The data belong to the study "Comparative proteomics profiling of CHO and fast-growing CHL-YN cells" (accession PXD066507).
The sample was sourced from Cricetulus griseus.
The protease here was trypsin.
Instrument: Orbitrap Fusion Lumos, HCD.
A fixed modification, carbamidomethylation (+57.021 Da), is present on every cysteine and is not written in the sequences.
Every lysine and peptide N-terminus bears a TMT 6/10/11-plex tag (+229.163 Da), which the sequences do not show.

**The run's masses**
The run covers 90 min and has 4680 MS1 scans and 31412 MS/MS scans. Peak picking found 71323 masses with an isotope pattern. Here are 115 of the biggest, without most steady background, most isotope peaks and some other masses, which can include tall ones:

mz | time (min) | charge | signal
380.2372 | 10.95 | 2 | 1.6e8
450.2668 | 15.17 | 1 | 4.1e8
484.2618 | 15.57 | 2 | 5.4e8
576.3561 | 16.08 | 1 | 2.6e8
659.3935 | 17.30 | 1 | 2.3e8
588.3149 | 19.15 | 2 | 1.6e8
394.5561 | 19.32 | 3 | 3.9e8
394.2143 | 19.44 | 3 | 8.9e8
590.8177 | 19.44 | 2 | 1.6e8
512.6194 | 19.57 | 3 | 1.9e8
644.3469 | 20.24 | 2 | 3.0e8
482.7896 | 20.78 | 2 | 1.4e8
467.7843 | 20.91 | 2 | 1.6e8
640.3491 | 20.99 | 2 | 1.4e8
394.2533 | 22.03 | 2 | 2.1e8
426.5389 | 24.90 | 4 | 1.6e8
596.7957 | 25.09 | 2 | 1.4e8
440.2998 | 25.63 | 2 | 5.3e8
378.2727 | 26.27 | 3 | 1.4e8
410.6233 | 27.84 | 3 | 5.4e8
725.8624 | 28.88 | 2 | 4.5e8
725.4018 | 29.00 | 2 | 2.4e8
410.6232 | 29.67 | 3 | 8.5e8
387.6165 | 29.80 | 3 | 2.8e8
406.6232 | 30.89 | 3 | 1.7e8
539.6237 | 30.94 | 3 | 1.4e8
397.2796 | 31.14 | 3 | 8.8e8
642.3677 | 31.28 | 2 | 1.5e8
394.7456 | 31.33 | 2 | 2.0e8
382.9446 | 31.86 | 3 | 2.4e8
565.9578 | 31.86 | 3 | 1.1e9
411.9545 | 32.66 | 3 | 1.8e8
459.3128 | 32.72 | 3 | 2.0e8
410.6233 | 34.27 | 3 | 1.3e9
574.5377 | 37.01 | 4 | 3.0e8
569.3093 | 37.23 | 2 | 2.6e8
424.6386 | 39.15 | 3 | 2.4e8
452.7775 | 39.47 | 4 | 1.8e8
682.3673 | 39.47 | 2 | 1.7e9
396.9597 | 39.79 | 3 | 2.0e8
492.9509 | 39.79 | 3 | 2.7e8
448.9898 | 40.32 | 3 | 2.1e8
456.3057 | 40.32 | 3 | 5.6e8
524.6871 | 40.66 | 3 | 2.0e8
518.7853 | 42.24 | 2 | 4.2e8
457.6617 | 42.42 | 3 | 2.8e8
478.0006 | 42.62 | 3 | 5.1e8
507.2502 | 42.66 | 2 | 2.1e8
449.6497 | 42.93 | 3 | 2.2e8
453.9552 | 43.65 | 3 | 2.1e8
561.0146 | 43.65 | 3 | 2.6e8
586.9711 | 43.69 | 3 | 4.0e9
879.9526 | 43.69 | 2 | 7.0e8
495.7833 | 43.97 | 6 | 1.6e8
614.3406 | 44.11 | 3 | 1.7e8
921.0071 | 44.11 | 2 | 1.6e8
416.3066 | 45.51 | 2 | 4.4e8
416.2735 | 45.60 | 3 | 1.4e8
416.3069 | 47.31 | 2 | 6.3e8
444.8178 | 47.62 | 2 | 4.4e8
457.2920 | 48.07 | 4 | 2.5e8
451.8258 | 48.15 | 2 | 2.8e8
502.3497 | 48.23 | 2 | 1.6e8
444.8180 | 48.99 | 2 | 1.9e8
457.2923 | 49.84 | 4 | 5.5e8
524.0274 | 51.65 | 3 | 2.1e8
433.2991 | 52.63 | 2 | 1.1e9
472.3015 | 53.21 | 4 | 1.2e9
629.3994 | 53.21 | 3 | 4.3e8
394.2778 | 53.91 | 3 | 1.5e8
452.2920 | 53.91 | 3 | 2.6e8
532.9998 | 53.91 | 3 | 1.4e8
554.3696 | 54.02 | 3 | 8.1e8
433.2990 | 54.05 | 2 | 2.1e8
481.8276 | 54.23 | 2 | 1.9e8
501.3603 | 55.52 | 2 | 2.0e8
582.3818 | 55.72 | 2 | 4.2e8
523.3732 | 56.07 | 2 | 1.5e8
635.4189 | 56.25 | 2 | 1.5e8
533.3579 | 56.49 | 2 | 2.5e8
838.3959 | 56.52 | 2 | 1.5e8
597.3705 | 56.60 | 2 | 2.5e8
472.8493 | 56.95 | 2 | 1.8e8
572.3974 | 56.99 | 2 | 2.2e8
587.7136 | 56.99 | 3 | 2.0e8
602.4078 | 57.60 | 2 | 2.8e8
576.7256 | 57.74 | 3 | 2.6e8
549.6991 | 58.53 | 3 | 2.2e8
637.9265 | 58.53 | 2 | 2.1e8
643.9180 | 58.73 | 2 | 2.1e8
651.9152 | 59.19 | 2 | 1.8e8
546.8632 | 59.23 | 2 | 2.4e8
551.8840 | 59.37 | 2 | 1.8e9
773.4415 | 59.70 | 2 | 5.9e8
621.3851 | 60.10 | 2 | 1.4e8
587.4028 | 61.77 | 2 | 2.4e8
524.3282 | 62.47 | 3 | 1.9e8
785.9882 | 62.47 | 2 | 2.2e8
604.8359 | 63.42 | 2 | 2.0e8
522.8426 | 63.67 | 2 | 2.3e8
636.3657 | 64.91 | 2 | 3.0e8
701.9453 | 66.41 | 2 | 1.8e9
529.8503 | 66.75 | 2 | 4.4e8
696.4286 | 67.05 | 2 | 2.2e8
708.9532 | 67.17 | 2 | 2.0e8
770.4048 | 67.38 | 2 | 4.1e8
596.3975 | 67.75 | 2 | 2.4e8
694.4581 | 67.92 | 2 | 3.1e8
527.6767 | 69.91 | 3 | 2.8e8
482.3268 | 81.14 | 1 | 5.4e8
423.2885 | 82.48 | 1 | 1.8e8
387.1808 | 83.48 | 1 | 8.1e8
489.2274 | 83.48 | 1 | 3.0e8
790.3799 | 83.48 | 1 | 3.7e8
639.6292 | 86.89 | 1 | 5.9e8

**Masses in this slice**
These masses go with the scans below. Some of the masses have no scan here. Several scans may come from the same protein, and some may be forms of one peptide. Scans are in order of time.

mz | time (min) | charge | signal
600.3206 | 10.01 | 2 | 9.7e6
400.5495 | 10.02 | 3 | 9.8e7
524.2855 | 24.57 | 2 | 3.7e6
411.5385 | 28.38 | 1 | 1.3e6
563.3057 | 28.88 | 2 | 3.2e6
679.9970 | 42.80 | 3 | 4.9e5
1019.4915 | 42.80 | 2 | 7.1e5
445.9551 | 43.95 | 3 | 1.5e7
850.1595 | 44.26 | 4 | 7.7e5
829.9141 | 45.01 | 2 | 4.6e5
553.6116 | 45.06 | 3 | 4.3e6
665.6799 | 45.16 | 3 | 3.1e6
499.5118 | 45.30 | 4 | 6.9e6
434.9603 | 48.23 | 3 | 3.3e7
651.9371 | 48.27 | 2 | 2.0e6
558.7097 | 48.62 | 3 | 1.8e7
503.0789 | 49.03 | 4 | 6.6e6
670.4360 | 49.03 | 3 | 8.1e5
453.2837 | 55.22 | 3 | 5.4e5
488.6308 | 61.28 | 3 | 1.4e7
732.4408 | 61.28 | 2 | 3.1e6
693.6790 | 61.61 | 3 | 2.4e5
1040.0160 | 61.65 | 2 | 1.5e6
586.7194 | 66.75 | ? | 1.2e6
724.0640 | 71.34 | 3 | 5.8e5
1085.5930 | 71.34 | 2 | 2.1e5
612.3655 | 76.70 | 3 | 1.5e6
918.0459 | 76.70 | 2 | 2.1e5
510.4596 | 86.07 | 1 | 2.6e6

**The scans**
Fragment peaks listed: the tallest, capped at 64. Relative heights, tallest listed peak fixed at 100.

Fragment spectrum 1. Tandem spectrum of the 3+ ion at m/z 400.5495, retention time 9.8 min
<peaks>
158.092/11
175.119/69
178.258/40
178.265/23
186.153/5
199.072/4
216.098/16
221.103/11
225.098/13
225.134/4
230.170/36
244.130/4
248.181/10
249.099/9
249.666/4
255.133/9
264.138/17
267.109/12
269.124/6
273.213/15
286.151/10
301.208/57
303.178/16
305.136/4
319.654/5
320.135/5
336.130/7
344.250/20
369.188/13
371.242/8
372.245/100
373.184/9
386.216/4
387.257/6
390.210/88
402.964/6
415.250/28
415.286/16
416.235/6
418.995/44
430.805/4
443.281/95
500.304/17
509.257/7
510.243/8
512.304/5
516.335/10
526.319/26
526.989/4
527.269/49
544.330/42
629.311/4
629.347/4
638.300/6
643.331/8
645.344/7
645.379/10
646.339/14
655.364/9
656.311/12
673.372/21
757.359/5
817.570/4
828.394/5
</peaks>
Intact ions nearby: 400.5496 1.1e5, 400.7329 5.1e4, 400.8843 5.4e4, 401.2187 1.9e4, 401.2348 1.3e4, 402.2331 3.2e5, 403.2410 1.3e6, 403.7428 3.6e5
Annotated peaks: 372.245 = b_2, 443.281 = b_3, 390.210 = y_3, 175.119 = y_1, 301.208 = b_1, 527.269 = y_4, 544.330 = b_4, 230.170 = whole tag, 526.319 = b_4-H2O, 673.372 = b_5, 344.250 = a_2, 264.138 = y_4^2, 303.178 = y_2, 415.286 = a_3, 216.098 = int(SQ), 273.213 = a_1, 225.098 = int(HS), 656.311 = y_5, 267.109 = int(EH), 158.092 = y_1-NH3, 286.151 = y_2-NH3, 645.379 = a_5, 516.335 = a_4, 655.364 = b_5-H2O, 373.184 = y_3-NH3, 249.099 = int(EH-H2O), 255.133 = y_4-H2O^2, 510.243 = y_4-NH3, 509.257 = y_4-H2O, 638.300 = y_5-H2O, 319.654 = y_5-H2O^2, 757.359 = y_6, 828.394 = y_7, 244.130 = int(AAT)
Suggested sequence: AAATEHSQR [secure]
Source protein: 26S proteasome non-ATPase regulatory subunit 3 (LOC100759692, A0A9J7G9V4)

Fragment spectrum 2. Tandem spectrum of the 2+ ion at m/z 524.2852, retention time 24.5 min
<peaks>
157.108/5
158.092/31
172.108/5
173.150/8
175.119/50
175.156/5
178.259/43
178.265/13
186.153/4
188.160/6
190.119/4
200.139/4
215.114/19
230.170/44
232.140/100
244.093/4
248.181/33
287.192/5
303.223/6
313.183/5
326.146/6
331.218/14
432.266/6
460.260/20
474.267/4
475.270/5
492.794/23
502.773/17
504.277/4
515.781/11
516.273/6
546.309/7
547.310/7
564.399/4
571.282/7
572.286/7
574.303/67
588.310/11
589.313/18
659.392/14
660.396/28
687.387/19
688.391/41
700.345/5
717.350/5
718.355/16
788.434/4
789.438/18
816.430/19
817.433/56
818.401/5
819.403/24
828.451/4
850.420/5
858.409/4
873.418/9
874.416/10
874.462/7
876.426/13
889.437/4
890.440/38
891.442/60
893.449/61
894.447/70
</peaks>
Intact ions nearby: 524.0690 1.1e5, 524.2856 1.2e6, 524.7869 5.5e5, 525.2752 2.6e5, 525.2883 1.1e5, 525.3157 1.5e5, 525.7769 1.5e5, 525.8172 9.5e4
Annotated peaks: 232.140 = y_2, 574.303 = b_3, 175.119 = y_1, 230.170 = whole tag, 158.092 = y_1-NH3, 460.260 = b_2, 687.387 = b_4, 816.430 = b_5, 215.114 = y_2-NH3, 331.218 = b_1, 659.392 = a_4, 588.310 = y_5, 571.282 = y_5-NH3, 546.309 = a_3, 303.223 = a_1, 432.266 = a_2, 157.108 = y_1-H2O, 717.350 = y_6, 474.267 = y_4, 788.434 = a_5
Suggested sequence: TENIEGR [probable]
Source protein: DnaJ homolog subfamily C member 17 (Dnajc17, G3HYR8)

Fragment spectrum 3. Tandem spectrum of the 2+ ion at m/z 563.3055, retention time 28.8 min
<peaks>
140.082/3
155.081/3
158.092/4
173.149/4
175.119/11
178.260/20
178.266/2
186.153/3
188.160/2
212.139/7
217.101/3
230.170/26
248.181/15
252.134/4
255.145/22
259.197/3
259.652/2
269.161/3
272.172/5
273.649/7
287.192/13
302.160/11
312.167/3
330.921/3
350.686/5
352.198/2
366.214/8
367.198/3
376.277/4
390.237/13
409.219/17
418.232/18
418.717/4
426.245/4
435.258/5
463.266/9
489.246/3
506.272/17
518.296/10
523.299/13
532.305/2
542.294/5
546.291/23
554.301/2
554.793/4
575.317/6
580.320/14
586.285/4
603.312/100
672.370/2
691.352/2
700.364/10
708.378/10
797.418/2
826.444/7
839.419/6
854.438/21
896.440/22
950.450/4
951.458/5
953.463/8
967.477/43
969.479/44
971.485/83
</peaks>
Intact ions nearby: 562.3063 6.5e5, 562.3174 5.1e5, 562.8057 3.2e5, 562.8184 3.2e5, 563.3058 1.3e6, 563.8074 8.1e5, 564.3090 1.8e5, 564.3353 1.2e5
Annotated peaks: 603.312 = b_4, 230.170 = whole tag, 546.291 = b_3, 255.145 = y_2-NH3, 854.438 = b_7, 418.232 = b_2, 506.272 = y_5-NH3, 409.219 = y_4-NH3, 580.320 = y_6, 390.237 = a_2, 287.192 = b_1, 523.299 = y_5, 175.119 = y_1, 708.378 = y_7, 700.364 = b_5, 518.296 = a_3, 826.444 = a_7, 839.419 = y_8, 575.317 = a_4, 272.172 = y_2, 252.134 = int(GPP), 554.793 = parent-NH3^2, 158.092 = y_1-NH3, 426.245 = y_4, 586.285 = b_4-NH3, 155.081 = int(GP), 312.167 = y_3-NH3, 259.197 = a_1, 691.352 = y_7-NH3, 554.301 = parent-H2O^2, 672.370 = a_5, 797.418 = b_6
Suggested sequence: GMQGPPGPR [secure]
Source protein: pre-mRNA 3' end processing protein WDR33 (Wdr33, A0A8C2QKG6)

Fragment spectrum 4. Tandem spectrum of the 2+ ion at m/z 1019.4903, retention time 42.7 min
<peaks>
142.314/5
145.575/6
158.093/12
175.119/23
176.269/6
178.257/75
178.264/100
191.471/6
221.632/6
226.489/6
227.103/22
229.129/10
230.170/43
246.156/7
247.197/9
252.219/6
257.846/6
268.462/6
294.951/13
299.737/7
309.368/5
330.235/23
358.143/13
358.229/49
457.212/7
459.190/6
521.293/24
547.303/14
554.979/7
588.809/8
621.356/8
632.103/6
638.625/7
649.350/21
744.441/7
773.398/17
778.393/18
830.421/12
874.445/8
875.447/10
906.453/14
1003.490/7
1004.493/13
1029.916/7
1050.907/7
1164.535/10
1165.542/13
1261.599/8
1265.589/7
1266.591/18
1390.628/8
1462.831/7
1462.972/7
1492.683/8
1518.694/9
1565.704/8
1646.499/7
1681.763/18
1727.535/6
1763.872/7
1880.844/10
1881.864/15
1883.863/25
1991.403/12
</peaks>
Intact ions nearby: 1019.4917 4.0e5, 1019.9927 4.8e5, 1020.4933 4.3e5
Annotated peaks: 358.229 = b_1, 230.170 = whole tag, 521.293 = b_2, 330.235 = a_1, 175.119 = y_1, 649.350 = b_3, 778.393 = b_4, 773.398 = y_7, 906.453 = b_5, 547.303 = y_5, 1165.542 = b_7+i, 358.143 = int(PEM), 158.093 = y_1-NH3, 229.129 = y_2-NH3, 1164.535 = b_7, 621.356 = a_3, 874.445 = y_8, 1003.490 = y_9, 1265.589 = b_8, 457.212 = int(PEMV), 246.156 = y_2, 459.190 = int(TPEM)
Suggested sequence: QYQEQEETPEMVAAR [secure]
Source protein: Epidermal growth factor receptor kinase substrate 8 (H671_8g19417, A0A061I028)

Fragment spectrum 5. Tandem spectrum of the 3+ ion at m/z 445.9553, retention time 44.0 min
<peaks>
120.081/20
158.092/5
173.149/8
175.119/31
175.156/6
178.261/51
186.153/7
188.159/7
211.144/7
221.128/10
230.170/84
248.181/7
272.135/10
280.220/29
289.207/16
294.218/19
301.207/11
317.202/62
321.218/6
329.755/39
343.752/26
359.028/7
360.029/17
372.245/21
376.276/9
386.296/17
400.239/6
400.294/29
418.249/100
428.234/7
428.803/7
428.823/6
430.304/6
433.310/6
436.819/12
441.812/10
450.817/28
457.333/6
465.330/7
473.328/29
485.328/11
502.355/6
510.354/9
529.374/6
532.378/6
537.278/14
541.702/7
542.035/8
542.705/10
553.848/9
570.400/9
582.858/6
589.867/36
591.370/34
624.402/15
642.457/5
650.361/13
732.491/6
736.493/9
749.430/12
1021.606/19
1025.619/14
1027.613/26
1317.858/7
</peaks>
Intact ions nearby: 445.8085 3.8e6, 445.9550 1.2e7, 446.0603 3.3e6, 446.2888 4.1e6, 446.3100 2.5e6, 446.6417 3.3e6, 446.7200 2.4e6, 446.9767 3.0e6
Annotated peaks: 230.170 = whole tag, 175.119 = y_1, 400.294 = b_3^2, 450.817 = b_4^2, 343.752 = b_2^2, 120.081 = immonium F, 294.218 = b_1^2, 537.278 = y_4, 650.361 = y_5, 749.430 = y_6, 272.135 = y_2-NH3, 441.812 = b_4-H2O^2, 158.092 = y_1-NH3
Suggested sequence: KVITFNR [secure]
Source protein: Hypoxia up-regulated protein 1 (HYOU1, Q60432)

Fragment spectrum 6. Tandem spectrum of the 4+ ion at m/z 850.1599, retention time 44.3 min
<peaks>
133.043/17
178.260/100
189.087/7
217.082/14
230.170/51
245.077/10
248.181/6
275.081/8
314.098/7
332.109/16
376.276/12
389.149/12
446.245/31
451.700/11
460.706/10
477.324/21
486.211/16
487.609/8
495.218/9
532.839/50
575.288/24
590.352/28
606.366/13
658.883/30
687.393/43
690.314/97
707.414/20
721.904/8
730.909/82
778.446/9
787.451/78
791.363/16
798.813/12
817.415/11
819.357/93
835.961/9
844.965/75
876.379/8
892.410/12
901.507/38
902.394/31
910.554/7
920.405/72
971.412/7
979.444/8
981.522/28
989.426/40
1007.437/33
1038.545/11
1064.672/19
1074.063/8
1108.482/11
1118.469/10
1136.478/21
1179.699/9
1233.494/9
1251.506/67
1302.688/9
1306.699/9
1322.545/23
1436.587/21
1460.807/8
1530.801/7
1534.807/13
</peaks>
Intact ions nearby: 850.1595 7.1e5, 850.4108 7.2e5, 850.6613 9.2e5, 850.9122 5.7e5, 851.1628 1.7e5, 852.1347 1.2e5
Annotated peaks: 690.314 = b_4, 819.357 = b_5, 730.909 = y_9^2, 787.451 = y_10^2, 844.965 = y_11^2, 920.405 = b_6, 1251.506 = b_9, 230.170 = whole tag, 532.839 = y_5^2, 687.393 = y_8^2, 989.426 = b_7-H2O, 901.507 = y_12^2, 1007.437 = b_7, 902.394 = b_6-H2O, 446.245 = b_2, 658.883 = y_7^2, 981.522 = y_13^2, 590.352 = y_6^2, 575.288 = b_3, 1322.545 = b_10, 477.324 = y_2, 1136.478 = b_8, 1436.587 = b_11, 707.414 = y_4, 1064.672 = y_5, 133.043 = immonium C(cam), 332.109 = int(SED), 791.363 = a_5, 217.082 = int(SE), 606.366 = y_3, 389.149 = int(CLD), 892.410 = a_6, 376.276 = y_1, 1038.545 = y_14^2, 1108.482 = a_8, 1118.469 = b_8-H2O, 245.077 = int(DE), 835.961 = y_11-H2O^2, 778.446 = y_10-H2O^2, 1179.699 = y_6, 1233.494 = b_9-H2O, 721.904 = y_9-H2O^2, 979.444 = a_7, 1460.807 = y_9, 275.081 = int(NC), 487.609 = y_9^3, 1074.063 = y_15^2, 189.087 = int(TS), 314.098 = int(SED-H2O)
Suggested sequence: TDEDETSEDANCLDLSGHDKTETK [secure]
Source protein: Poly(A) polymerase (Papola, A0A9J7GYZ5)

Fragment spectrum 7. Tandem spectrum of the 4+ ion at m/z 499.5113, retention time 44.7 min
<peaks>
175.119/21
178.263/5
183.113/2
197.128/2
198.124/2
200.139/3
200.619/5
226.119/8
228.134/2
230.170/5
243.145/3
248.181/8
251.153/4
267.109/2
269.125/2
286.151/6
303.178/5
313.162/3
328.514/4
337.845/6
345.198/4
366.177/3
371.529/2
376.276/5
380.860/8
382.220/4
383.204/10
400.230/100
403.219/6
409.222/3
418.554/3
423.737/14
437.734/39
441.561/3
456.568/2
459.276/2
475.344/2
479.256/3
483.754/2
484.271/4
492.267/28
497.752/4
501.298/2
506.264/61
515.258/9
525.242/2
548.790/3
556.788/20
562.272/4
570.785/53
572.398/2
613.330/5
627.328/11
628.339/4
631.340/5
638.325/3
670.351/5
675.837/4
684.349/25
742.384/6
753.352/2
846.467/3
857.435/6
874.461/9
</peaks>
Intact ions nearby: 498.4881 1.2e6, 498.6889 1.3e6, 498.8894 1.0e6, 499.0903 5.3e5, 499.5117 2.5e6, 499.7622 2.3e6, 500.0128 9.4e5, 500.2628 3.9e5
Annotated peaks: 400.230 = y_3, 506.264 = b_6^2, 570.785 = b_7^2, 437.734 = b_5^2, 684.349 = b_9^2, 175.119 = y_1, 627.328 = b_8^2, 383.204 = y_3-NH3, 874.461 = b_5, 515.258 = y_4, 380.860 = b_7^3, 226.119 = int(PQ), 857.435 = b_5-NH3, 742.384 = y_6, 337.845 = b_6^3, 286.151 = y_2-NH3, 200.619 = y_3^2, 303.178 = y_2, 631.340 = b_3-NH3, 230.170 = whole tag, 562.272 = b_7-NH3^2, 628.339 = y_5, 675.837 = b_9-NH3^2, 382.220 = y_3-H2O, 484.271 = b_2-NH3, 497.752 = b_6-NH3^2, 251.153 = b_2^2, 345.198 = b_1, 846.467 = a_5, 418.554 = b_8^3, 200.139 = int(LN-CO), 456.568 = b_9^3, 228.134 = int(LN), 483.754 = y_8-H2O^2, 501.298 = b_2, 198.124 = int(PQ-CO), 267.109 = int(EH)
Suggested sequence: DRFPEHELNIDPQR [secure]
Source protein: Hypoxia up-regulated protein 1 (HYOU1, Q60432)

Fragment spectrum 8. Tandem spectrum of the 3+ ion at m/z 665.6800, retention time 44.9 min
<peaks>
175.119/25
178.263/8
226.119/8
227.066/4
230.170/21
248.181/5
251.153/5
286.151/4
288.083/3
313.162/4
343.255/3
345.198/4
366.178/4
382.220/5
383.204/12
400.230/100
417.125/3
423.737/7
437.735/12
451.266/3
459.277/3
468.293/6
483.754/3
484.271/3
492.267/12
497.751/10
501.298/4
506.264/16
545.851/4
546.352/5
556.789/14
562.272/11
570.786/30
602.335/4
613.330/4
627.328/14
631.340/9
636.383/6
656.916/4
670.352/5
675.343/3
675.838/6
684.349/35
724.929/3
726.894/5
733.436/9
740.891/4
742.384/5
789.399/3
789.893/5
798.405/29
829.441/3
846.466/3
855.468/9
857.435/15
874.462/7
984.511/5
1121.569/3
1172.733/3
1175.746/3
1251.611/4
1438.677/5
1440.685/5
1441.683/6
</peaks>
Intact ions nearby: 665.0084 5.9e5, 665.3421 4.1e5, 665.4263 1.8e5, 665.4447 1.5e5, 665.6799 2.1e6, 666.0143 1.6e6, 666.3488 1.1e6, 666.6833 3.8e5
Same neutral mass as scan 7, in a different charge state and at about the same time. Recurring here: that scan's b_5^2, b_6^2, b_7^2, b_8^2, b_9^2, y_1, y_3 and y_6.
Annotated peaks: 400.230 = y_3, 684.349 = b_9^2, 570.786 = b_7^2, 798.405 = b_11^2, 175.119 = y_1, 230.170 = whole tag, 506.264 = b_6^2, 857.435 = b_5-NH3, 627.328 = b_8^2, 383.204 = y_3-NH3, 437.735 = b_5^2, 562.272 = b_7-NH3^2, 497.751 = b_6-NH3^2, 855.468 = y_7, 631.340 = b_3-NH3, 226.119 = int(PQ), 874.462 = b_5, 675.838 = b_9-NH3^2, 251.153 = b_2^2, 382.220 = y_3-H2O, 984.511 = y_8, 742.384 = y_6, 789.893 = b_11-NH3^2, 345.198 = b_1, 740.891 = b_10^2, 286.151 = y_2-NH3, 501.298 = b_2, 846.466 = a_5, 789.399 = b_11-H2O^2, 483.754 = y_8-H2O^2, 1121.569 = y_9, 675.343 = b_9-H2O^2, 484.271 = b_2-NH3
Suggested sequence: DRFPEHELNIDPQR [secure]
Source protein: Hypoxia up-regulated protein 1 (HYOU1, Q60432)

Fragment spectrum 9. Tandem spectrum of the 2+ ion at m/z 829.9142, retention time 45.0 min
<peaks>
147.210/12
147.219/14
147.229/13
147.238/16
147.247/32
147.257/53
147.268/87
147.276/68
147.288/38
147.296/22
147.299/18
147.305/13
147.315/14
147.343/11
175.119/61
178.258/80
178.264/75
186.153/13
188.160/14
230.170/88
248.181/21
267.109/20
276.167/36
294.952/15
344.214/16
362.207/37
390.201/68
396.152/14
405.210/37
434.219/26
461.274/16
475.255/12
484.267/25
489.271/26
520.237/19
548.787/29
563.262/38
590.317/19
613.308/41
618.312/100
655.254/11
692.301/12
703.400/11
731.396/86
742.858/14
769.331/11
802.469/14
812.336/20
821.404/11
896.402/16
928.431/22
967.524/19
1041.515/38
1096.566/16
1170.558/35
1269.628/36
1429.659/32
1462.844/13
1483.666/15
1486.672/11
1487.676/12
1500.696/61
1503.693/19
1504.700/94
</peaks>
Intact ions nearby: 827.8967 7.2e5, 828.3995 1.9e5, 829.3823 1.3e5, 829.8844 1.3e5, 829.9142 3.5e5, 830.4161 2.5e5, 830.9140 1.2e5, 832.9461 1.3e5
Annotated peaks: 618.312 = b_3, 230.170 = whole tag, 731.396 = b_4, 390.201 = b_1, 175.119 = y_1, 613.308 = b_8^2, 563.262 = y_4, 1041.515 = y_8, 362.207 = a_1, 1269.628 = y_10, 1170.558 = y_9, 548.787 = b_7^2, 434.219 = y_3, 489.271 = b_2, 484.267 = b_6^2, 928.431 = y_7, 267.109 = int(HE), 812.336 = y_6-NH3, 590.317 = a_3, 967.524 = b_6, 1096.566 = b_7, 461.274 = a_2, 396.152 = int(HEE), 742.858 = b_10^2, 692.301 = y_5, 703.400 = a_4, 821.404 = parent-NH3^2
Suggested sequence: CVELVHEEMQR [secure]
Source protein: Dynamin-1-like protein (Dnm1l, A0A8C2QMP3)

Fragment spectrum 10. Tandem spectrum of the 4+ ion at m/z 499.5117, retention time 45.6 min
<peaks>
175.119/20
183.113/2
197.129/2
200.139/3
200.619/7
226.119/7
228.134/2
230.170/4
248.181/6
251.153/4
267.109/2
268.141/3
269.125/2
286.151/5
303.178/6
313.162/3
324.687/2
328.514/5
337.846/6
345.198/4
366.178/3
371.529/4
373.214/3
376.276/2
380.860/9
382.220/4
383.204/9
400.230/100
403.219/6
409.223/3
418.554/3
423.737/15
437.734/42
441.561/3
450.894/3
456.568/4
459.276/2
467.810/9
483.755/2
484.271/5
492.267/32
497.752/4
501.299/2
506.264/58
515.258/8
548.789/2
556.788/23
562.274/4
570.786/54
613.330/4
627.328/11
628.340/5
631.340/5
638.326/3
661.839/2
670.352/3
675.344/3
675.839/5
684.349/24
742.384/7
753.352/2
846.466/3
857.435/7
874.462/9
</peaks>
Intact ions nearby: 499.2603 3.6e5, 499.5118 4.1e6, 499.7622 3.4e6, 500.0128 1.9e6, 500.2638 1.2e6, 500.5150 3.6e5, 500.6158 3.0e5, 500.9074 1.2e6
The same neutral mass as scan 8, at another charge. Recurring here: that scan's b_5^2, b_6^2, b_7^2, b_8^2, b_9^2, y_1, y_3 and y_6.
Annotated peaks: 400.230 = y_3, 506.264 = b_6^2, 570.786 = b_7^2, 437.734 = b_5^2, 684.349 = b_9^2, 175.119 = y_1, 627.328 = b_8^2, 383.204 = y_3-NH3, 874.462 = b_5, 380.860 = b_7^3, 515.258 = y_4, 200.619 = y_3^2, 226.119 = int(PQ), 857.435 = b_5-NH3, 742.384 = y_6, 337.846 = b_6^3, 303.178 = y_2, 286.151 = y_2-NH3, 631.340 = b_3-NH3, 675.839 = b_9-NH3^2, 484.271 = b_2-NH3, 628.340 = y_5, 382.220 = y_3-H2O, 562.274 = b_7-NH3^2, 497.752 = b_6-NH3^2, 251.153 = b_2^2, 230.170 = whole tag, 345.198 = b_1, 456.568 = b_9^3, 846.466 = a_5, 418.554 = b_8^3, 200.139 = int(LN-CO), 373.214 = b_4^2, 675.344 = b_9-H2O^2, 483.755 = y_8-H2O^2, 501.299 = b_2, 267.109 = int(EH), 324.687 = b_3^2, 228.134 = int(LN)
Suggested sequence: DRFPEHELNIDPQR [secure]
Source protein: Hypoxia up-regulated protein 1 (HYOU1, Q60432)

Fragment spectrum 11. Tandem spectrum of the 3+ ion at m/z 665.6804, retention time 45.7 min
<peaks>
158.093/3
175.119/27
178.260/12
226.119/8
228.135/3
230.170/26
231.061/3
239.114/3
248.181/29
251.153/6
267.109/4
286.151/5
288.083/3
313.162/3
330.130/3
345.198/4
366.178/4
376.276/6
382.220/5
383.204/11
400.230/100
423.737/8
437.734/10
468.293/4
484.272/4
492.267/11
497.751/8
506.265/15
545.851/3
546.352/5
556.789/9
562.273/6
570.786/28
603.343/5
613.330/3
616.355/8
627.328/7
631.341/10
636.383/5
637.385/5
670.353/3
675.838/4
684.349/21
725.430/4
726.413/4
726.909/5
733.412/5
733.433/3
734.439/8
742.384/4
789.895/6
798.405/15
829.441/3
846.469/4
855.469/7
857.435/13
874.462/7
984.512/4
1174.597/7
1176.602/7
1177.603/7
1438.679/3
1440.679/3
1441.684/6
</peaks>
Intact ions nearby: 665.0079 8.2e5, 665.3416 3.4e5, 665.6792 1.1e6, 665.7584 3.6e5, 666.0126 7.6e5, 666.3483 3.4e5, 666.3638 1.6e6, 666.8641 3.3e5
The same precursor as scan 8. The peaks in common include that scan's b_8^2, b_9^2, b_11^2, y_1, y_3, y_6, y_7 and y_8.
Annotated peaks: 400.230 = y_3, 570.786 = b_7^2, 175.119 = y_1, 230.170 = whole tag, 684.349 = b_9^2, 506.265 = b_6^2, 798.405 = b_11^2, 857.435 = b_5-NH3, 383.204 = y_3-NH3, 631.341 = b_3-NH3, 437.734 = b_5^2, 226.119 = int(PQ), 497.751 = b_6-NH3^2, 855.469 = y_7, 627.328 = b_8^2, 874.462 = b_5, 251.153 = b_2^2, 789.895 = b_11-NH3^2, 562.273 = b_7-NH3^2, 382.220 = y_3-H2O, 286.151 = y_2-NH3, 742.384 = y_6, 267.109 = int(EH), 345.198 = b_1, 846.469 = a_5, 484.272 = b_2-NH3, 675.838 = b_9-NH3^2, 984.512 = y_8, 158.093 = y_1-NH3, 228.135 = int(LN), 239.114 = int(EH-CO)
Suggested sequence: DRFPEHELNIDPQR [secure]
Source protein: Hypoxia up-regulated protein 1 (HYOU1, Q60432)

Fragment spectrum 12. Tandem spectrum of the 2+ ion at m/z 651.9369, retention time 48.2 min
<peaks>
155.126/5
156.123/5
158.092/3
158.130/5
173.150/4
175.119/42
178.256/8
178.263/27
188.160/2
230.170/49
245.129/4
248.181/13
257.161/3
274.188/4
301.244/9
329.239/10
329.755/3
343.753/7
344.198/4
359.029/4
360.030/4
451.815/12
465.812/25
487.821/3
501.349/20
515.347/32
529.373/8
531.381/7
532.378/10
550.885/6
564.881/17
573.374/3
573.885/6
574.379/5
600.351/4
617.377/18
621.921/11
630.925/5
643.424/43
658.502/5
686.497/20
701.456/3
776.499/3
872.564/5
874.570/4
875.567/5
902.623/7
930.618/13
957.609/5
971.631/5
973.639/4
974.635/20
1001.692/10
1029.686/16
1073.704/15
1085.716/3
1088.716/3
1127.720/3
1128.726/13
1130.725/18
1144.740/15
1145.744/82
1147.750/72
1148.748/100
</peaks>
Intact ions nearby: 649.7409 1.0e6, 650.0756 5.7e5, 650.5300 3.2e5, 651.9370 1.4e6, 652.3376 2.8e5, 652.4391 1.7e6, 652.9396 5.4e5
Annotated peaks: 230.170 = whole tag, 643.424 = parent-NH3^2, 175.119 = y_1, 515.347 = b_5^2, 465.812 = b_4^2, 974.635 = y_6, 686.497 = b_2, 617.377 = y_5, 564.881 = b_6^2, 1029.686 = b_5, 930.618 = b_4, 329.239 = b_1, 1001.692 = a_5, 301.244 = a_1, 902.623 = a_4, 658.502 = a_2, 957.609 = y_6-NH3, 344.198 = int(PFV), 274.188 = y_2, 600.351 = y_5-NH3, 701.456 = int(KPFV), 487.821 = y_6^2, 257.161 = y_2-NH3, 158.092 = y_1-NH3
Suggested sequence: VKPFVVR [probable]
Source protein: Hypoxia up-regulated protein 1 (HYOU1, Q60432)

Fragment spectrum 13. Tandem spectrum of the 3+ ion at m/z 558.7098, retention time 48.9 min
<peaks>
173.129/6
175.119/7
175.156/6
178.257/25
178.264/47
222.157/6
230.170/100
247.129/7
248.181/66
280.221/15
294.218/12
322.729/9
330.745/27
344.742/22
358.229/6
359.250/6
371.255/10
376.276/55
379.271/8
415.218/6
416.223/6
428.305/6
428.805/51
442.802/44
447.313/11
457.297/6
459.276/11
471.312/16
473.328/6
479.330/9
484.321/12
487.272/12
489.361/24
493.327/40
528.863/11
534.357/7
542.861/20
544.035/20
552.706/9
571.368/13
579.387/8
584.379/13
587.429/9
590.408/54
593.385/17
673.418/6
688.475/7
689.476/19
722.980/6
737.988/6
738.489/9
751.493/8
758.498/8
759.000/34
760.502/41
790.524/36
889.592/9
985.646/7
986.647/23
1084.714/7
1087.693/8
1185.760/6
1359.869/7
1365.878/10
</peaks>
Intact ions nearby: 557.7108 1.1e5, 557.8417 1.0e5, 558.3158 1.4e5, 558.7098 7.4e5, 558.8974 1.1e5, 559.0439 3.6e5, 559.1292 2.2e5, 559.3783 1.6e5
Annotated peaks: 230.170 = whole tag, 376.276 = y_1, 590.408 = y_3, 442.802 = b_4^2, 493.327 = b_5^2, 790.524 = y_5, 489.361 = y_2, 986.647 = y_7, 344.742 = b_2^2, 542.861 = b_6^2, 689.476 = y_4, 593.385 = b_7^2, 584.379 = b_7-H2O^2, 294.218 = b_1^2, 484.321 = b_5-H2O^2, 552.706 = parent-H2O^3, 587.429 = b_1, 889.592 = y_6, 1087.693 = y_8, 1084.714 = b_6, 985.646 = b_5, 688.475 = b_2, 1185.760 = b_7, 359.250 = y_1-NH3
Suggested sequence: KTPVTVTLK [secure]
Source protein: Hypoxia up-regulated protein 1 (HYOU1, Q60432)

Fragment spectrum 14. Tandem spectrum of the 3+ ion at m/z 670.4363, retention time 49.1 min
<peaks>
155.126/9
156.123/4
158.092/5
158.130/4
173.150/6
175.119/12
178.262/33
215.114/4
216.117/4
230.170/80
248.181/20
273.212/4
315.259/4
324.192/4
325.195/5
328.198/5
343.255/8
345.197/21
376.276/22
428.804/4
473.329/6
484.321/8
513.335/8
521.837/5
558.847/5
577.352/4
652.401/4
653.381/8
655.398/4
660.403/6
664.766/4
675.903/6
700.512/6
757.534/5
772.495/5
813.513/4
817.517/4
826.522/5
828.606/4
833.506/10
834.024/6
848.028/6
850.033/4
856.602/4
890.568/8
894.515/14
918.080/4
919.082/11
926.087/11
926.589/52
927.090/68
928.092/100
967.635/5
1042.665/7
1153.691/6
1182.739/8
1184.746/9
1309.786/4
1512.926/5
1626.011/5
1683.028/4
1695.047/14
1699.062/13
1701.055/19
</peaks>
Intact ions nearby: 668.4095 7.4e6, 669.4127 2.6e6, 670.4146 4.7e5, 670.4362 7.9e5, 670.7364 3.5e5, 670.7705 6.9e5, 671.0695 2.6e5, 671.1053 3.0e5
Annotated peaks: 230.170 = whole tag, 376.276 = y_1, 484.321 = y_4^2, 343.255 = b_1, 1042.665 = b_6, 700.512 = b_2, 834.024 = y_9^2, 1153.691 = y_6, 967.635 = y_4, 521.837 = b_6^2, 757.534 = b_3, 1309.786 = y_8, 856.602 = b_4, 828.606 = a_4, 315.259 = a_1, 664.766 = parent-NH3^3, 817.517 = b_9^2, 428.804 = b_4^2, 655.398 = y_8^2, 577.352 = y_6^2
Suggested sequence: LKGVGESFKK [probable]
Source protein: a variant or close relative of Hypoxia up-regulated protein 1 (HYOU1, Q60432)

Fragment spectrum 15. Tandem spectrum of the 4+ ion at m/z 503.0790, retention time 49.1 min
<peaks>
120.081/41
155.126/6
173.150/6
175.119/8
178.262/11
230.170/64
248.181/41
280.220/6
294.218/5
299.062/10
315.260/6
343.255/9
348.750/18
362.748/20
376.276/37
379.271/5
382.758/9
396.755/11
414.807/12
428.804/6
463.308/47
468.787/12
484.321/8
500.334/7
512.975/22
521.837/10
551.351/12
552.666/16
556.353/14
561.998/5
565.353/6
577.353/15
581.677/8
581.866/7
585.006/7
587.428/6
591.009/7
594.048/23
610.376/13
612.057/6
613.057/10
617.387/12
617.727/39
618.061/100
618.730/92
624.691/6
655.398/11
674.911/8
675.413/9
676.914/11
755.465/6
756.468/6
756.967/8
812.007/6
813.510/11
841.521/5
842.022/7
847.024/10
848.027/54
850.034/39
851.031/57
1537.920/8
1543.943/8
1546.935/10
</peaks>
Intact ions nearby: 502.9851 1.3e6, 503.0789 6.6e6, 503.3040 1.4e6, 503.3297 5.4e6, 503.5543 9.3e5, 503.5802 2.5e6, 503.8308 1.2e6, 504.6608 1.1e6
Same neutral mass as scan 14, in a different charge state and at about the same time. Recurring here: that scan's b_1, b_4^2, b_6^2, y_1, y_4^2, y_6^2 and y_8^2.
Annotated peaks: 230.170 = whole tag, 120.081 = immonium F, 376.276 = y_1, 577.353 = y_6^2, 556.353 = y_9^3, 655.398 = y_8^2, 521.837 = b_6^2, 343.255 = b_1, 484.321 = y_4^2, 315.260 = a_1, 428.804 = b_4^2, 565.353 = b_7^2, 379.271 = b_3^2
Suggested sequence: LKGVGESFKK [secure]
Source protein: a variant or close relative of Hypoxia up-regulated protein 1 (HYOU1, Q60432)

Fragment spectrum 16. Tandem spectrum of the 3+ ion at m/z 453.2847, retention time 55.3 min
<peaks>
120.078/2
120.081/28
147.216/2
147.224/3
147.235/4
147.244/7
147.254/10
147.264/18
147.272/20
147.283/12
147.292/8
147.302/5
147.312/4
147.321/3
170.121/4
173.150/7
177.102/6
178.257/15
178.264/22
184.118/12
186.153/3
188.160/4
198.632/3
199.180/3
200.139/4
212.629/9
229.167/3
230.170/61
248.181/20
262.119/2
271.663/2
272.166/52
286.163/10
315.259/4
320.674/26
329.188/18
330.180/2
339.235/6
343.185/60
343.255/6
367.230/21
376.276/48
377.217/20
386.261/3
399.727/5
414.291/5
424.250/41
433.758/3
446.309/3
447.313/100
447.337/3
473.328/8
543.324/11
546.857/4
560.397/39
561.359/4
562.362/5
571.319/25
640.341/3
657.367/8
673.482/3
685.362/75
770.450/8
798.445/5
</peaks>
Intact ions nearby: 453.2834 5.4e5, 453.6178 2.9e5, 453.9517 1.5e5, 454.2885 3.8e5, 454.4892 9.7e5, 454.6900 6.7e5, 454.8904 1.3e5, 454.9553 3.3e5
Annotated peaks: 447.313 = y_2, 685.362 = b_4, 230.170 = whole tag, 343.185 = b_4^2, 376.276 = y_1, 424.250 = b_2, 560.397 = y_3, 120.081 = immonium F, 571.319 = b_3, 367.230 = b_1, 184.118 = b_1^2, 543.324 = a_3, 286.163 = b_3^2, 212.629 = b_2^2, 770.450 = a_5, 657.367 = a_4, 339.235 = a_1, 399.727 = b_5^2, 798.445 = b_5, 673.482 = y_4, 262.119 = int(FN)
Suggested sequence: HGFNLLAK [secure]
Source protein: Epidermal growth factor receptor kinase substrate 8 (H671_8g19417, A0A061I028)

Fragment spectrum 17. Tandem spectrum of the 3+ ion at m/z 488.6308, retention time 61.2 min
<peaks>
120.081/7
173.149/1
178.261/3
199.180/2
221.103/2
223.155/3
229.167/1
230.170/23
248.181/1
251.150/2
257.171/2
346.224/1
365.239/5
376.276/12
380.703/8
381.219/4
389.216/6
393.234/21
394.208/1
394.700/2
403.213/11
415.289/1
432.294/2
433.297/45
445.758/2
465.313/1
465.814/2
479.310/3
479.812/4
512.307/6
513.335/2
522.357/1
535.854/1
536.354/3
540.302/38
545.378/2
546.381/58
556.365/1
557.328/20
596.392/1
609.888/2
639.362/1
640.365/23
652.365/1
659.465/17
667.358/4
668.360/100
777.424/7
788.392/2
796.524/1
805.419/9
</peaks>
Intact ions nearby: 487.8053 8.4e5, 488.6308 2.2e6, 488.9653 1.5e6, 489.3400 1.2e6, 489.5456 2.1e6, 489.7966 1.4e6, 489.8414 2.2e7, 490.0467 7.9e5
Annotated peaks: 668.360 = b_3, 546.381 = y_3, 433.297 = y_2, 540.302 = b_2, 230.170 = whole tag, 640.365 = a_3, 393.234 = b_1, 659.465 = y_4, 376.276 = y_1, 403.213 = b_4^2, 805.419 = b_4, 777.424 = a_4, 120.081 = immonium F, 512.307 = a_2, 365.239 = a_1, 223.155 = int(HL-CO), 251.150 = int(HL), 394.700 = b_4-NH3^2, 788.392 = b_4-NH3, 394.208 = b_4-H2O^2, 796.524 = y_5, 415.289 = y_2-H2O
Suggested sequence: YFQHLLGK [secure]
Source protein: Hypoxia up-regulated protein 1 (HYOU1, Q60432)

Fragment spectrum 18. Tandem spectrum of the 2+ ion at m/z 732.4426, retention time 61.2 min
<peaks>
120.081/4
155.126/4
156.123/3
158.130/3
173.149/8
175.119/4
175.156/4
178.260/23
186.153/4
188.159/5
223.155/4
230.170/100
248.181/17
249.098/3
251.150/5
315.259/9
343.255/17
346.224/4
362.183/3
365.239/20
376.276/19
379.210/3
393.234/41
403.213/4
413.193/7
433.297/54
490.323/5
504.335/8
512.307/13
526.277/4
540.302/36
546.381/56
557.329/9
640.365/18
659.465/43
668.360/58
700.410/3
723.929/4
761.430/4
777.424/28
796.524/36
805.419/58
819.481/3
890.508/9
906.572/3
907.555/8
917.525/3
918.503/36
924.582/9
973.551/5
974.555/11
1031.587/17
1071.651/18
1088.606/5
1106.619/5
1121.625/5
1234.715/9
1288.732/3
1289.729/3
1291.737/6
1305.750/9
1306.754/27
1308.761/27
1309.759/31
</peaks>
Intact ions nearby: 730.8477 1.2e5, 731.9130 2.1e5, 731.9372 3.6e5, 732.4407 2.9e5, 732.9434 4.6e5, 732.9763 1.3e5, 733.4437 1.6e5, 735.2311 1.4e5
The same neutral mass as scan 17, at another charge and at about the same time. The peaks in common include that scan's b_3, b_4, b_4^2, y_1, y_2, y_3, y_4 and y_5.
Annotated peaks: 230.170 = whole tag, 668.360 = b_3, 805.419 = b_4, 546.381 = y_3, 433.297 = y_2, 659.465 = y_4, 393.234 = b_1, 918.503 = b_5, 796.524 = y_5, 540.302 = b_2, 777.424 = a_4, 365.239 = a_1, 376.276 = y_1, 640.365 = a_3, 1071.651 = y_7, 1031.587 = b_6, 512.307 = a_2, 924.582 = y_6, 890.508 = a_5, 907.555 = y_6-NH3, 413.193 = int(FQH), 1088.606 = b_7, 251.150 = int(HL), 526.277 = int(FQHL), 403.213 = b_4^2, 120.081 = immonium F, 223.155 = int(HL-CO), 723.929 = parent-NH3^2, 379.210 = int(QHL)
Suggested sequence: YFQHLLGK [secure]
Source protein: Hypoxia up-regulated protein 1 (HYOU1, Q60432)

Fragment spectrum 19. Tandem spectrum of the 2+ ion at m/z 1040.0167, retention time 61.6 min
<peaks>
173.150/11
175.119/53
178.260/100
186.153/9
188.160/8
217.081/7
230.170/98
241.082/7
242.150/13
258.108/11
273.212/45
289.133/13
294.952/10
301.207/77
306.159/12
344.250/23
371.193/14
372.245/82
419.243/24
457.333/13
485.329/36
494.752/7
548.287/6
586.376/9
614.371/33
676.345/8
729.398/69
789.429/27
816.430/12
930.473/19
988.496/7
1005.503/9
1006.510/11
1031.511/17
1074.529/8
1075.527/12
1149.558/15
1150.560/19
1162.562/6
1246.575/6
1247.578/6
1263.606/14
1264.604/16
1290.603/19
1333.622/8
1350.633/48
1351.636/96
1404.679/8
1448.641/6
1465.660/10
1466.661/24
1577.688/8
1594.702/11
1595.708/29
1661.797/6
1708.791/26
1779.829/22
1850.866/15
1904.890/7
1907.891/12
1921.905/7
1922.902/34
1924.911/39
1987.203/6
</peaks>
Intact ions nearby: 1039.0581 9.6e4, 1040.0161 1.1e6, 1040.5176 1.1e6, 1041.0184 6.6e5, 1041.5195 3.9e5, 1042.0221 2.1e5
Annotated peaks: 230.170 = whole tag, 372.245 = b_2, 301.207 = b_1, 729.398 = b_5, 175.119 = y_1, 1350.633 = y_12, 273.212 = a_1, 485.329 = b_3, 614.371 = b_4, 789.429 = y_6, 419.243 = y_3, 344.250 = a_2, 1290.603 = b_11, 930.473 = b_7, 1150.560 = y_10+i, 1031.511 = parent-NH3^2, 1264.604 = y_11+i, 1149.558 = y_10, 371.193 = int(ELQ), 1263.606 = y_11, 289.133 = y_2-NH3, 457.333 = a_3, 242.150 = int(LQ), 306.159 = y_2, 816.430 = b_6, 1006.510 = y_8+i, 258.108 = int(QE), 1594.702 = y_14, 1465.660 = y_13, 586.376 = a_4, 1005.503 = y_8, 676.345 = y_5, 1074.529 = b_9, 1577.688 = y_14-NH3, 217.081 = int(SE), 1247.578 = y_11-NH3+i, 548.287 = y_4, 1448.641 = y_13-NH3, 1246.575 = y_11-NH3
Suggested sequence: AALEDSNGSSELQEIMR [secure]
Source protein: Epidermal growth factor receptor kinase substrate 8 (H671_8g19417, A0A061I028)

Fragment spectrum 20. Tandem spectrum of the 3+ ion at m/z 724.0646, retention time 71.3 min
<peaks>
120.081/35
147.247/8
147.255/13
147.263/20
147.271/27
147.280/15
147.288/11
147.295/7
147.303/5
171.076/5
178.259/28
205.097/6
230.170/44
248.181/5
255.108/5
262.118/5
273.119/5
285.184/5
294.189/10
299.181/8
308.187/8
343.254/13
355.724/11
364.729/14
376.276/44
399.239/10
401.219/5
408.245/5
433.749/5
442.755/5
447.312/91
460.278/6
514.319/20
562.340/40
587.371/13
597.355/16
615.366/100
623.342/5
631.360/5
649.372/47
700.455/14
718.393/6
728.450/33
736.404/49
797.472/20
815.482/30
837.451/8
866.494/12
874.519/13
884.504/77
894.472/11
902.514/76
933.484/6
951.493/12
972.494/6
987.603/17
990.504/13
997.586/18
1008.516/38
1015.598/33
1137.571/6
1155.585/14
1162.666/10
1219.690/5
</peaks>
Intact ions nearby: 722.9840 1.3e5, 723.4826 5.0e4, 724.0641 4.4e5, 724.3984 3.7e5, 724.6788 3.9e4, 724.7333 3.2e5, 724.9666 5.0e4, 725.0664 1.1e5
Annotated peaks: 615.366 = b_4, 447.312 = y_2, 884.504 = b_7-H2O, 902.514 = b_7, 736.404 = y_5, 649.372 = y_4, 230.170 = whole tag, 376.276 = y_1, 562.340 = y_3, 1008.516 = y_9, 120.081 = immonium F, 728.450 = b_5, 1015.598 = b_8, 815.482 = b_6, 797.472 = b_6-H2O, 514.319 = b_3, 997.586 = b_8-H2O, 987.603 = a_8, 597.355 = b_4-H2O, 1155.585 = y_10, 700.455 = a_5, 874.519 = a_7, 343.254 = b_1, 587.371 = a_4, 990.504 = y_9-H2O, 951.493 = y_8, 894.472 = y_7, 1162.666 = b_9, 837.451 = y_6, 933.484 = y_8-H2O, 1137.571 = y_10-H2O, 718.393 = parent-NH3^3, 205.097 = int(FG), 1219.690 = b_10, 255.108 = int(GNT-H2O), 262.118 = int(FGG), 273.119 = int(GNT), 631.360 = y_4-H2O
Suggested sequence: LGNTISSLFGGGTSSDAK [secure]
Source protein: Hypoxia up-regulated protein 1 (HYOU1, Q60432)

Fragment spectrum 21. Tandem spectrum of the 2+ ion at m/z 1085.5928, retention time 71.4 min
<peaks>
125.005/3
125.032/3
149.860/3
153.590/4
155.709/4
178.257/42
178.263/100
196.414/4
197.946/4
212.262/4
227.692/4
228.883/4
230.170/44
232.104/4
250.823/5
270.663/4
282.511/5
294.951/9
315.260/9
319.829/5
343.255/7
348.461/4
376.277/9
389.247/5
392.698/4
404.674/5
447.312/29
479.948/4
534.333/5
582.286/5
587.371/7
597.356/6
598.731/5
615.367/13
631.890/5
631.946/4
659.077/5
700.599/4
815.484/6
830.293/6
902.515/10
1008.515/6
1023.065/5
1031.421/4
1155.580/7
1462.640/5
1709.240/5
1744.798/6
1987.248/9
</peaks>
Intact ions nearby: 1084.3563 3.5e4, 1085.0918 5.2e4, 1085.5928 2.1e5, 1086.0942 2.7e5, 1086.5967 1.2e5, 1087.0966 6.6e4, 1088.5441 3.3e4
The same neutral mass as scan 20, at another charge and at about the same time. The peaks in common include that scan's b_1, b_4, b_6, b_7, y_1, y_2, y_9 and y_10.
Annotated peaks: 230.170 = whole tag, 447.312 = y_2, 615.367 = b_4, 902.515 = b_7, 315.260 = a_1, 376.277 = y_1, 587.371 = a_4, 1155.580 = y_10, 343.255 = b_1, 815.484 = b_6, 597.356 = b_4-H2O, 1008.515 = y_9
Suggested sequence: LGNTISSLFGGGTSSDAK [probable]
Source protein: Hypoxia up-regulated protein 1 (HYOU1, Q60432)

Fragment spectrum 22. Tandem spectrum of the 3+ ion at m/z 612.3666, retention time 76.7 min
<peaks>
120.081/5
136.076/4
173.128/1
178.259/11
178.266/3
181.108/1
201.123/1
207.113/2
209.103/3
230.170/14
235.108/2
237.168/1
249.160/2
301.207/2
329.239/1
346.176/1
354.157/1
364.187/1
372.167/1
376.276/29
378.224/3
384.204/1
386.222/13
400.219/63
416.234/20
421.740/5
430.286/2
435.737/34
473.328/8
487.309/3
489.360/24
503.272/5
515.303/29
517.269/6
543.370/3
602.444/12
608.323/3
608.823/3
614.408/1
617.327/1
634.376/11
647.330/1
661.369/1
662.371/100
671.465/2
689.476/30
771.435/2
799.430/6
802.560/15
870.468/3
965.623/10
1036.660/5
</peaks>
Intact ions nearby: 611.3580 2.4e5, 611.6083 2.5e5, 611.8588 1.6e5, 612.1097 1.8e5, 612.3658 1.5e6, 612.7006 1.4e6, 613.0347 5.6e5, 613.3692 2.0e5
Annotated peaks: 662.371 = b_4, 400.219 = b_5^2, 435.737 = b_6^2, 689.476 = y_4, 376.276 = y_1, 515.303 = b_3, 489.360 = y_2, 416.234 = b_2, 802.560 = y_5, 230.170 = whole tag, 602.444 = y_3, 634.376 = a_4, 965.623 = y_6, 517.269 = b_7^2, 799.430 = b_5, 1036.660 = y_7, 120.081 = immonium F, 136.076 = immonium Y, 487.309 = a_3, 209.103 = int(HA), 870.468 = b_6, 608.823 = b_9-H2O^2+i, 608.323 = b_9-H2O^2, 771.435 = a_5, 235.108 = int(AY), 207.113 = int(AY-CO), 301.207 = b_1, 671.465 = y_4-H2O, 181.108 = int(HA-CO), 173.128 = int(LS-CO), 346.176 = int(YLS-H2O), 372.167 = int(HAY), 617.327 = b_9^2, 384.204 = int(VFH), 364.187 = int(YLS), 201.123 = int(LS)
Suggested sequence: ADVFHAYLSLLK [secure]
Source protein: Cullin-associated NEDD8-dissociated protein 1 isoform X2 (Cand1, A0A9J7F529)

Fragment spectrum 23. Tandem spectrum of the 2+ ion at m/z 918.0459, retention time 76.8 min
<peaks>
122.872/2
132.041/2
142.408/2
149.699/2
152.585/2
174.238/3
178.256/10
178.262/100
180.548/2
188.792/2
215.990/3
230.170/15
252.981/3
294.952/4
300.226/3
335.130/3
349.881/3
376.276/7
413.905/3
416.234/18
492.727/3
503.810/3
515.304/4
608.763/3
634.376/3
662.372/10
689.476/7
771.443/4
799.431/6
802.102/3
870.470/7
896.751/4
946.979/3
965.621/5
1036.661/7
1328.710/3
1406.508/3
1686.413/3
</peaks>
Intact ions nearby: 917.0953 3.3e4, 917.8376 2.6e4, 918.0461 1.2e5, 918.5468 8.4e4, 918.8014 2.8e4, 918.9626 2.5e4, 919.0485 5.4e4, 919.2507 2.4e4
The same neutral mass as scan 22, at another charge and at about the same time. Recurring here: scan 22's b_3, b_4, b_5, b_6, y_1, y_4, y_6 and y_7.
Annotated peaks: 416.234 = b_2, 230.170 = whole tag, 662.372 = b_4, 376.276 = y_1, 1036.661 = y_7, 689.476 = y_4, 870.470 = b_6, 799.431 = b_5, 965.621 = y_6, 515.304 = b_3, 634.376 = a_4, 1328.710 = b_10-H2O
Suggested sequence: ADVFHAYLSLLK [secure]
Source protein: Cullin-associated NEDD8-dissociated protein 1 isoform X2 (Cand1, A0A9J7F529)

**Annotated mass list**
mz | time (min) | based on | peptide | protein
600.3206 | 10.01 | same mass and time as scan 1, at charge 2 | AAATEHSQR | 26S proteasome non-ATPase regulatory subunit 3 (A0A9J7G9V4)
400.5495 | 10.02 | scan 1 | AAATEHSQR | 26S proteasome non-ATPase regulatory subunit 3 (A0A9J7G9V4)
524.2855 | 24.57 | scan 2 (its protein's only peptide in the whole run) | TENIEGR | Dnajc17 (rests on one peptide)
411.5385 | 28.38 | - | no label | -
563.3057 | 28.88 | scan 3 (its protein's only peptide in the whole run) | GMQGPPGPR | Wdr33 (rests on one peptide)
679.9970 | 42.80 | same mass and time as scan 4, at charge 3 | QYQEQEETPEMVAAR | Epidermal growth factor receptor kinase substrate 8 (A0A061I028)
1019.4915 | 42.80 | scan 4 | QYQEQEETPEMVAAR | Epidermal growth factor receptor kinase substrate 8 (A0A061I028)
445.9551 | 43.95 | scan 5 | KVITFNR | HYOU1
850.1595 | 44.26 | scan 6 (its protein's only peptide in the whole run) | TDEDETSEDANCLDLSGHDKTETK | Papola (rests on one peptide)
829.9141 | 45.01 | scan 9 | CVELVHEEMQR | Dnm1l
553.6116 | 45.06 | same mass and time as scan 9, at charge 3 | CVELVHEEMQR | Dnm1l
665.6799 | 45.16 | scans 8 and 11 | DRFPEHELNIDPQR | HYOU1
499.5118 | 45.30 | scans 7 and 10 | DRFPEHELNIDPQR | HYOU1
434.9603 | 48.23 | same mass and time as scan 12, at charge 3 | VKPFVVR | HYOU1
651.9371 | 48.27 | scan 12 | VKPFVVR | HYOU1
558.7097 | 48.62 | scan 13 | KTPVTVTLK | HYOU1
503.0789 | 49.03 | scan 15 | LKGVGESFKK | a variant or close relative of HYOU1
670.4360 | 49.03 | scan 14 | LKGVGESFKK | a variant or close relative of HYOU1
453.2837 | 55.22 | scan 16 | HGFNLLAK | Epidermal growth factor receptor kinase substrate 8 (A0A061I028)
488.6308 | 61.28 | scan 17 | YFQHLLGK | HYOU1
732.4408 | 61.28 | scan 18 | YFQHLLGK | HYOU1
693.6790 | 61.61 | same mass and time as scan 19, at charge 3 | AALEDSNGSSELQEIMR | Epidermal growth factor receptor kinase substrate 8 (A0A061I028)
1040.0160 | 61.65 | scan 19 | AALEDSNGSSELQEIMR | Epidermal growth factor receptor kinase substrate 8 (A0A061I028)
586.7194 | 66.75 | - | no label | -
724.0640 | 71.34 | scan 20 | LGNTISSLFGGGTSSDAK | HYOU1
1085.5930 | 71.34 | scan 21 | LGNTISSLFGGGTSSDAK | HYOU1
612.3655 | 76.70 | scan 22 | ADVFHAYLSLLK | Cand1
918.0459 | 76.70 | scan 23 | ADVFHAYLSLLK | Cand1
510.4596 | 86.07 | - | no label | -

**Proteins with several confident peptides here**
- Scans 4, 16 and 19: 3 peptides of Epidermal growth factor receptor kinase substrate 8 (H671_8g19417, A0A061I028). These scans cover residues 253-267, 339-346 and 783-799 of its 823 residues.
- Scans 5, 7, 8, 10, 11, 12, 13, 14, 15, 17, 18, 20 and 21: 7 peptides of Hypoxia up-regulated protein 1 (HYOU1, Q60432) or of its close relatives.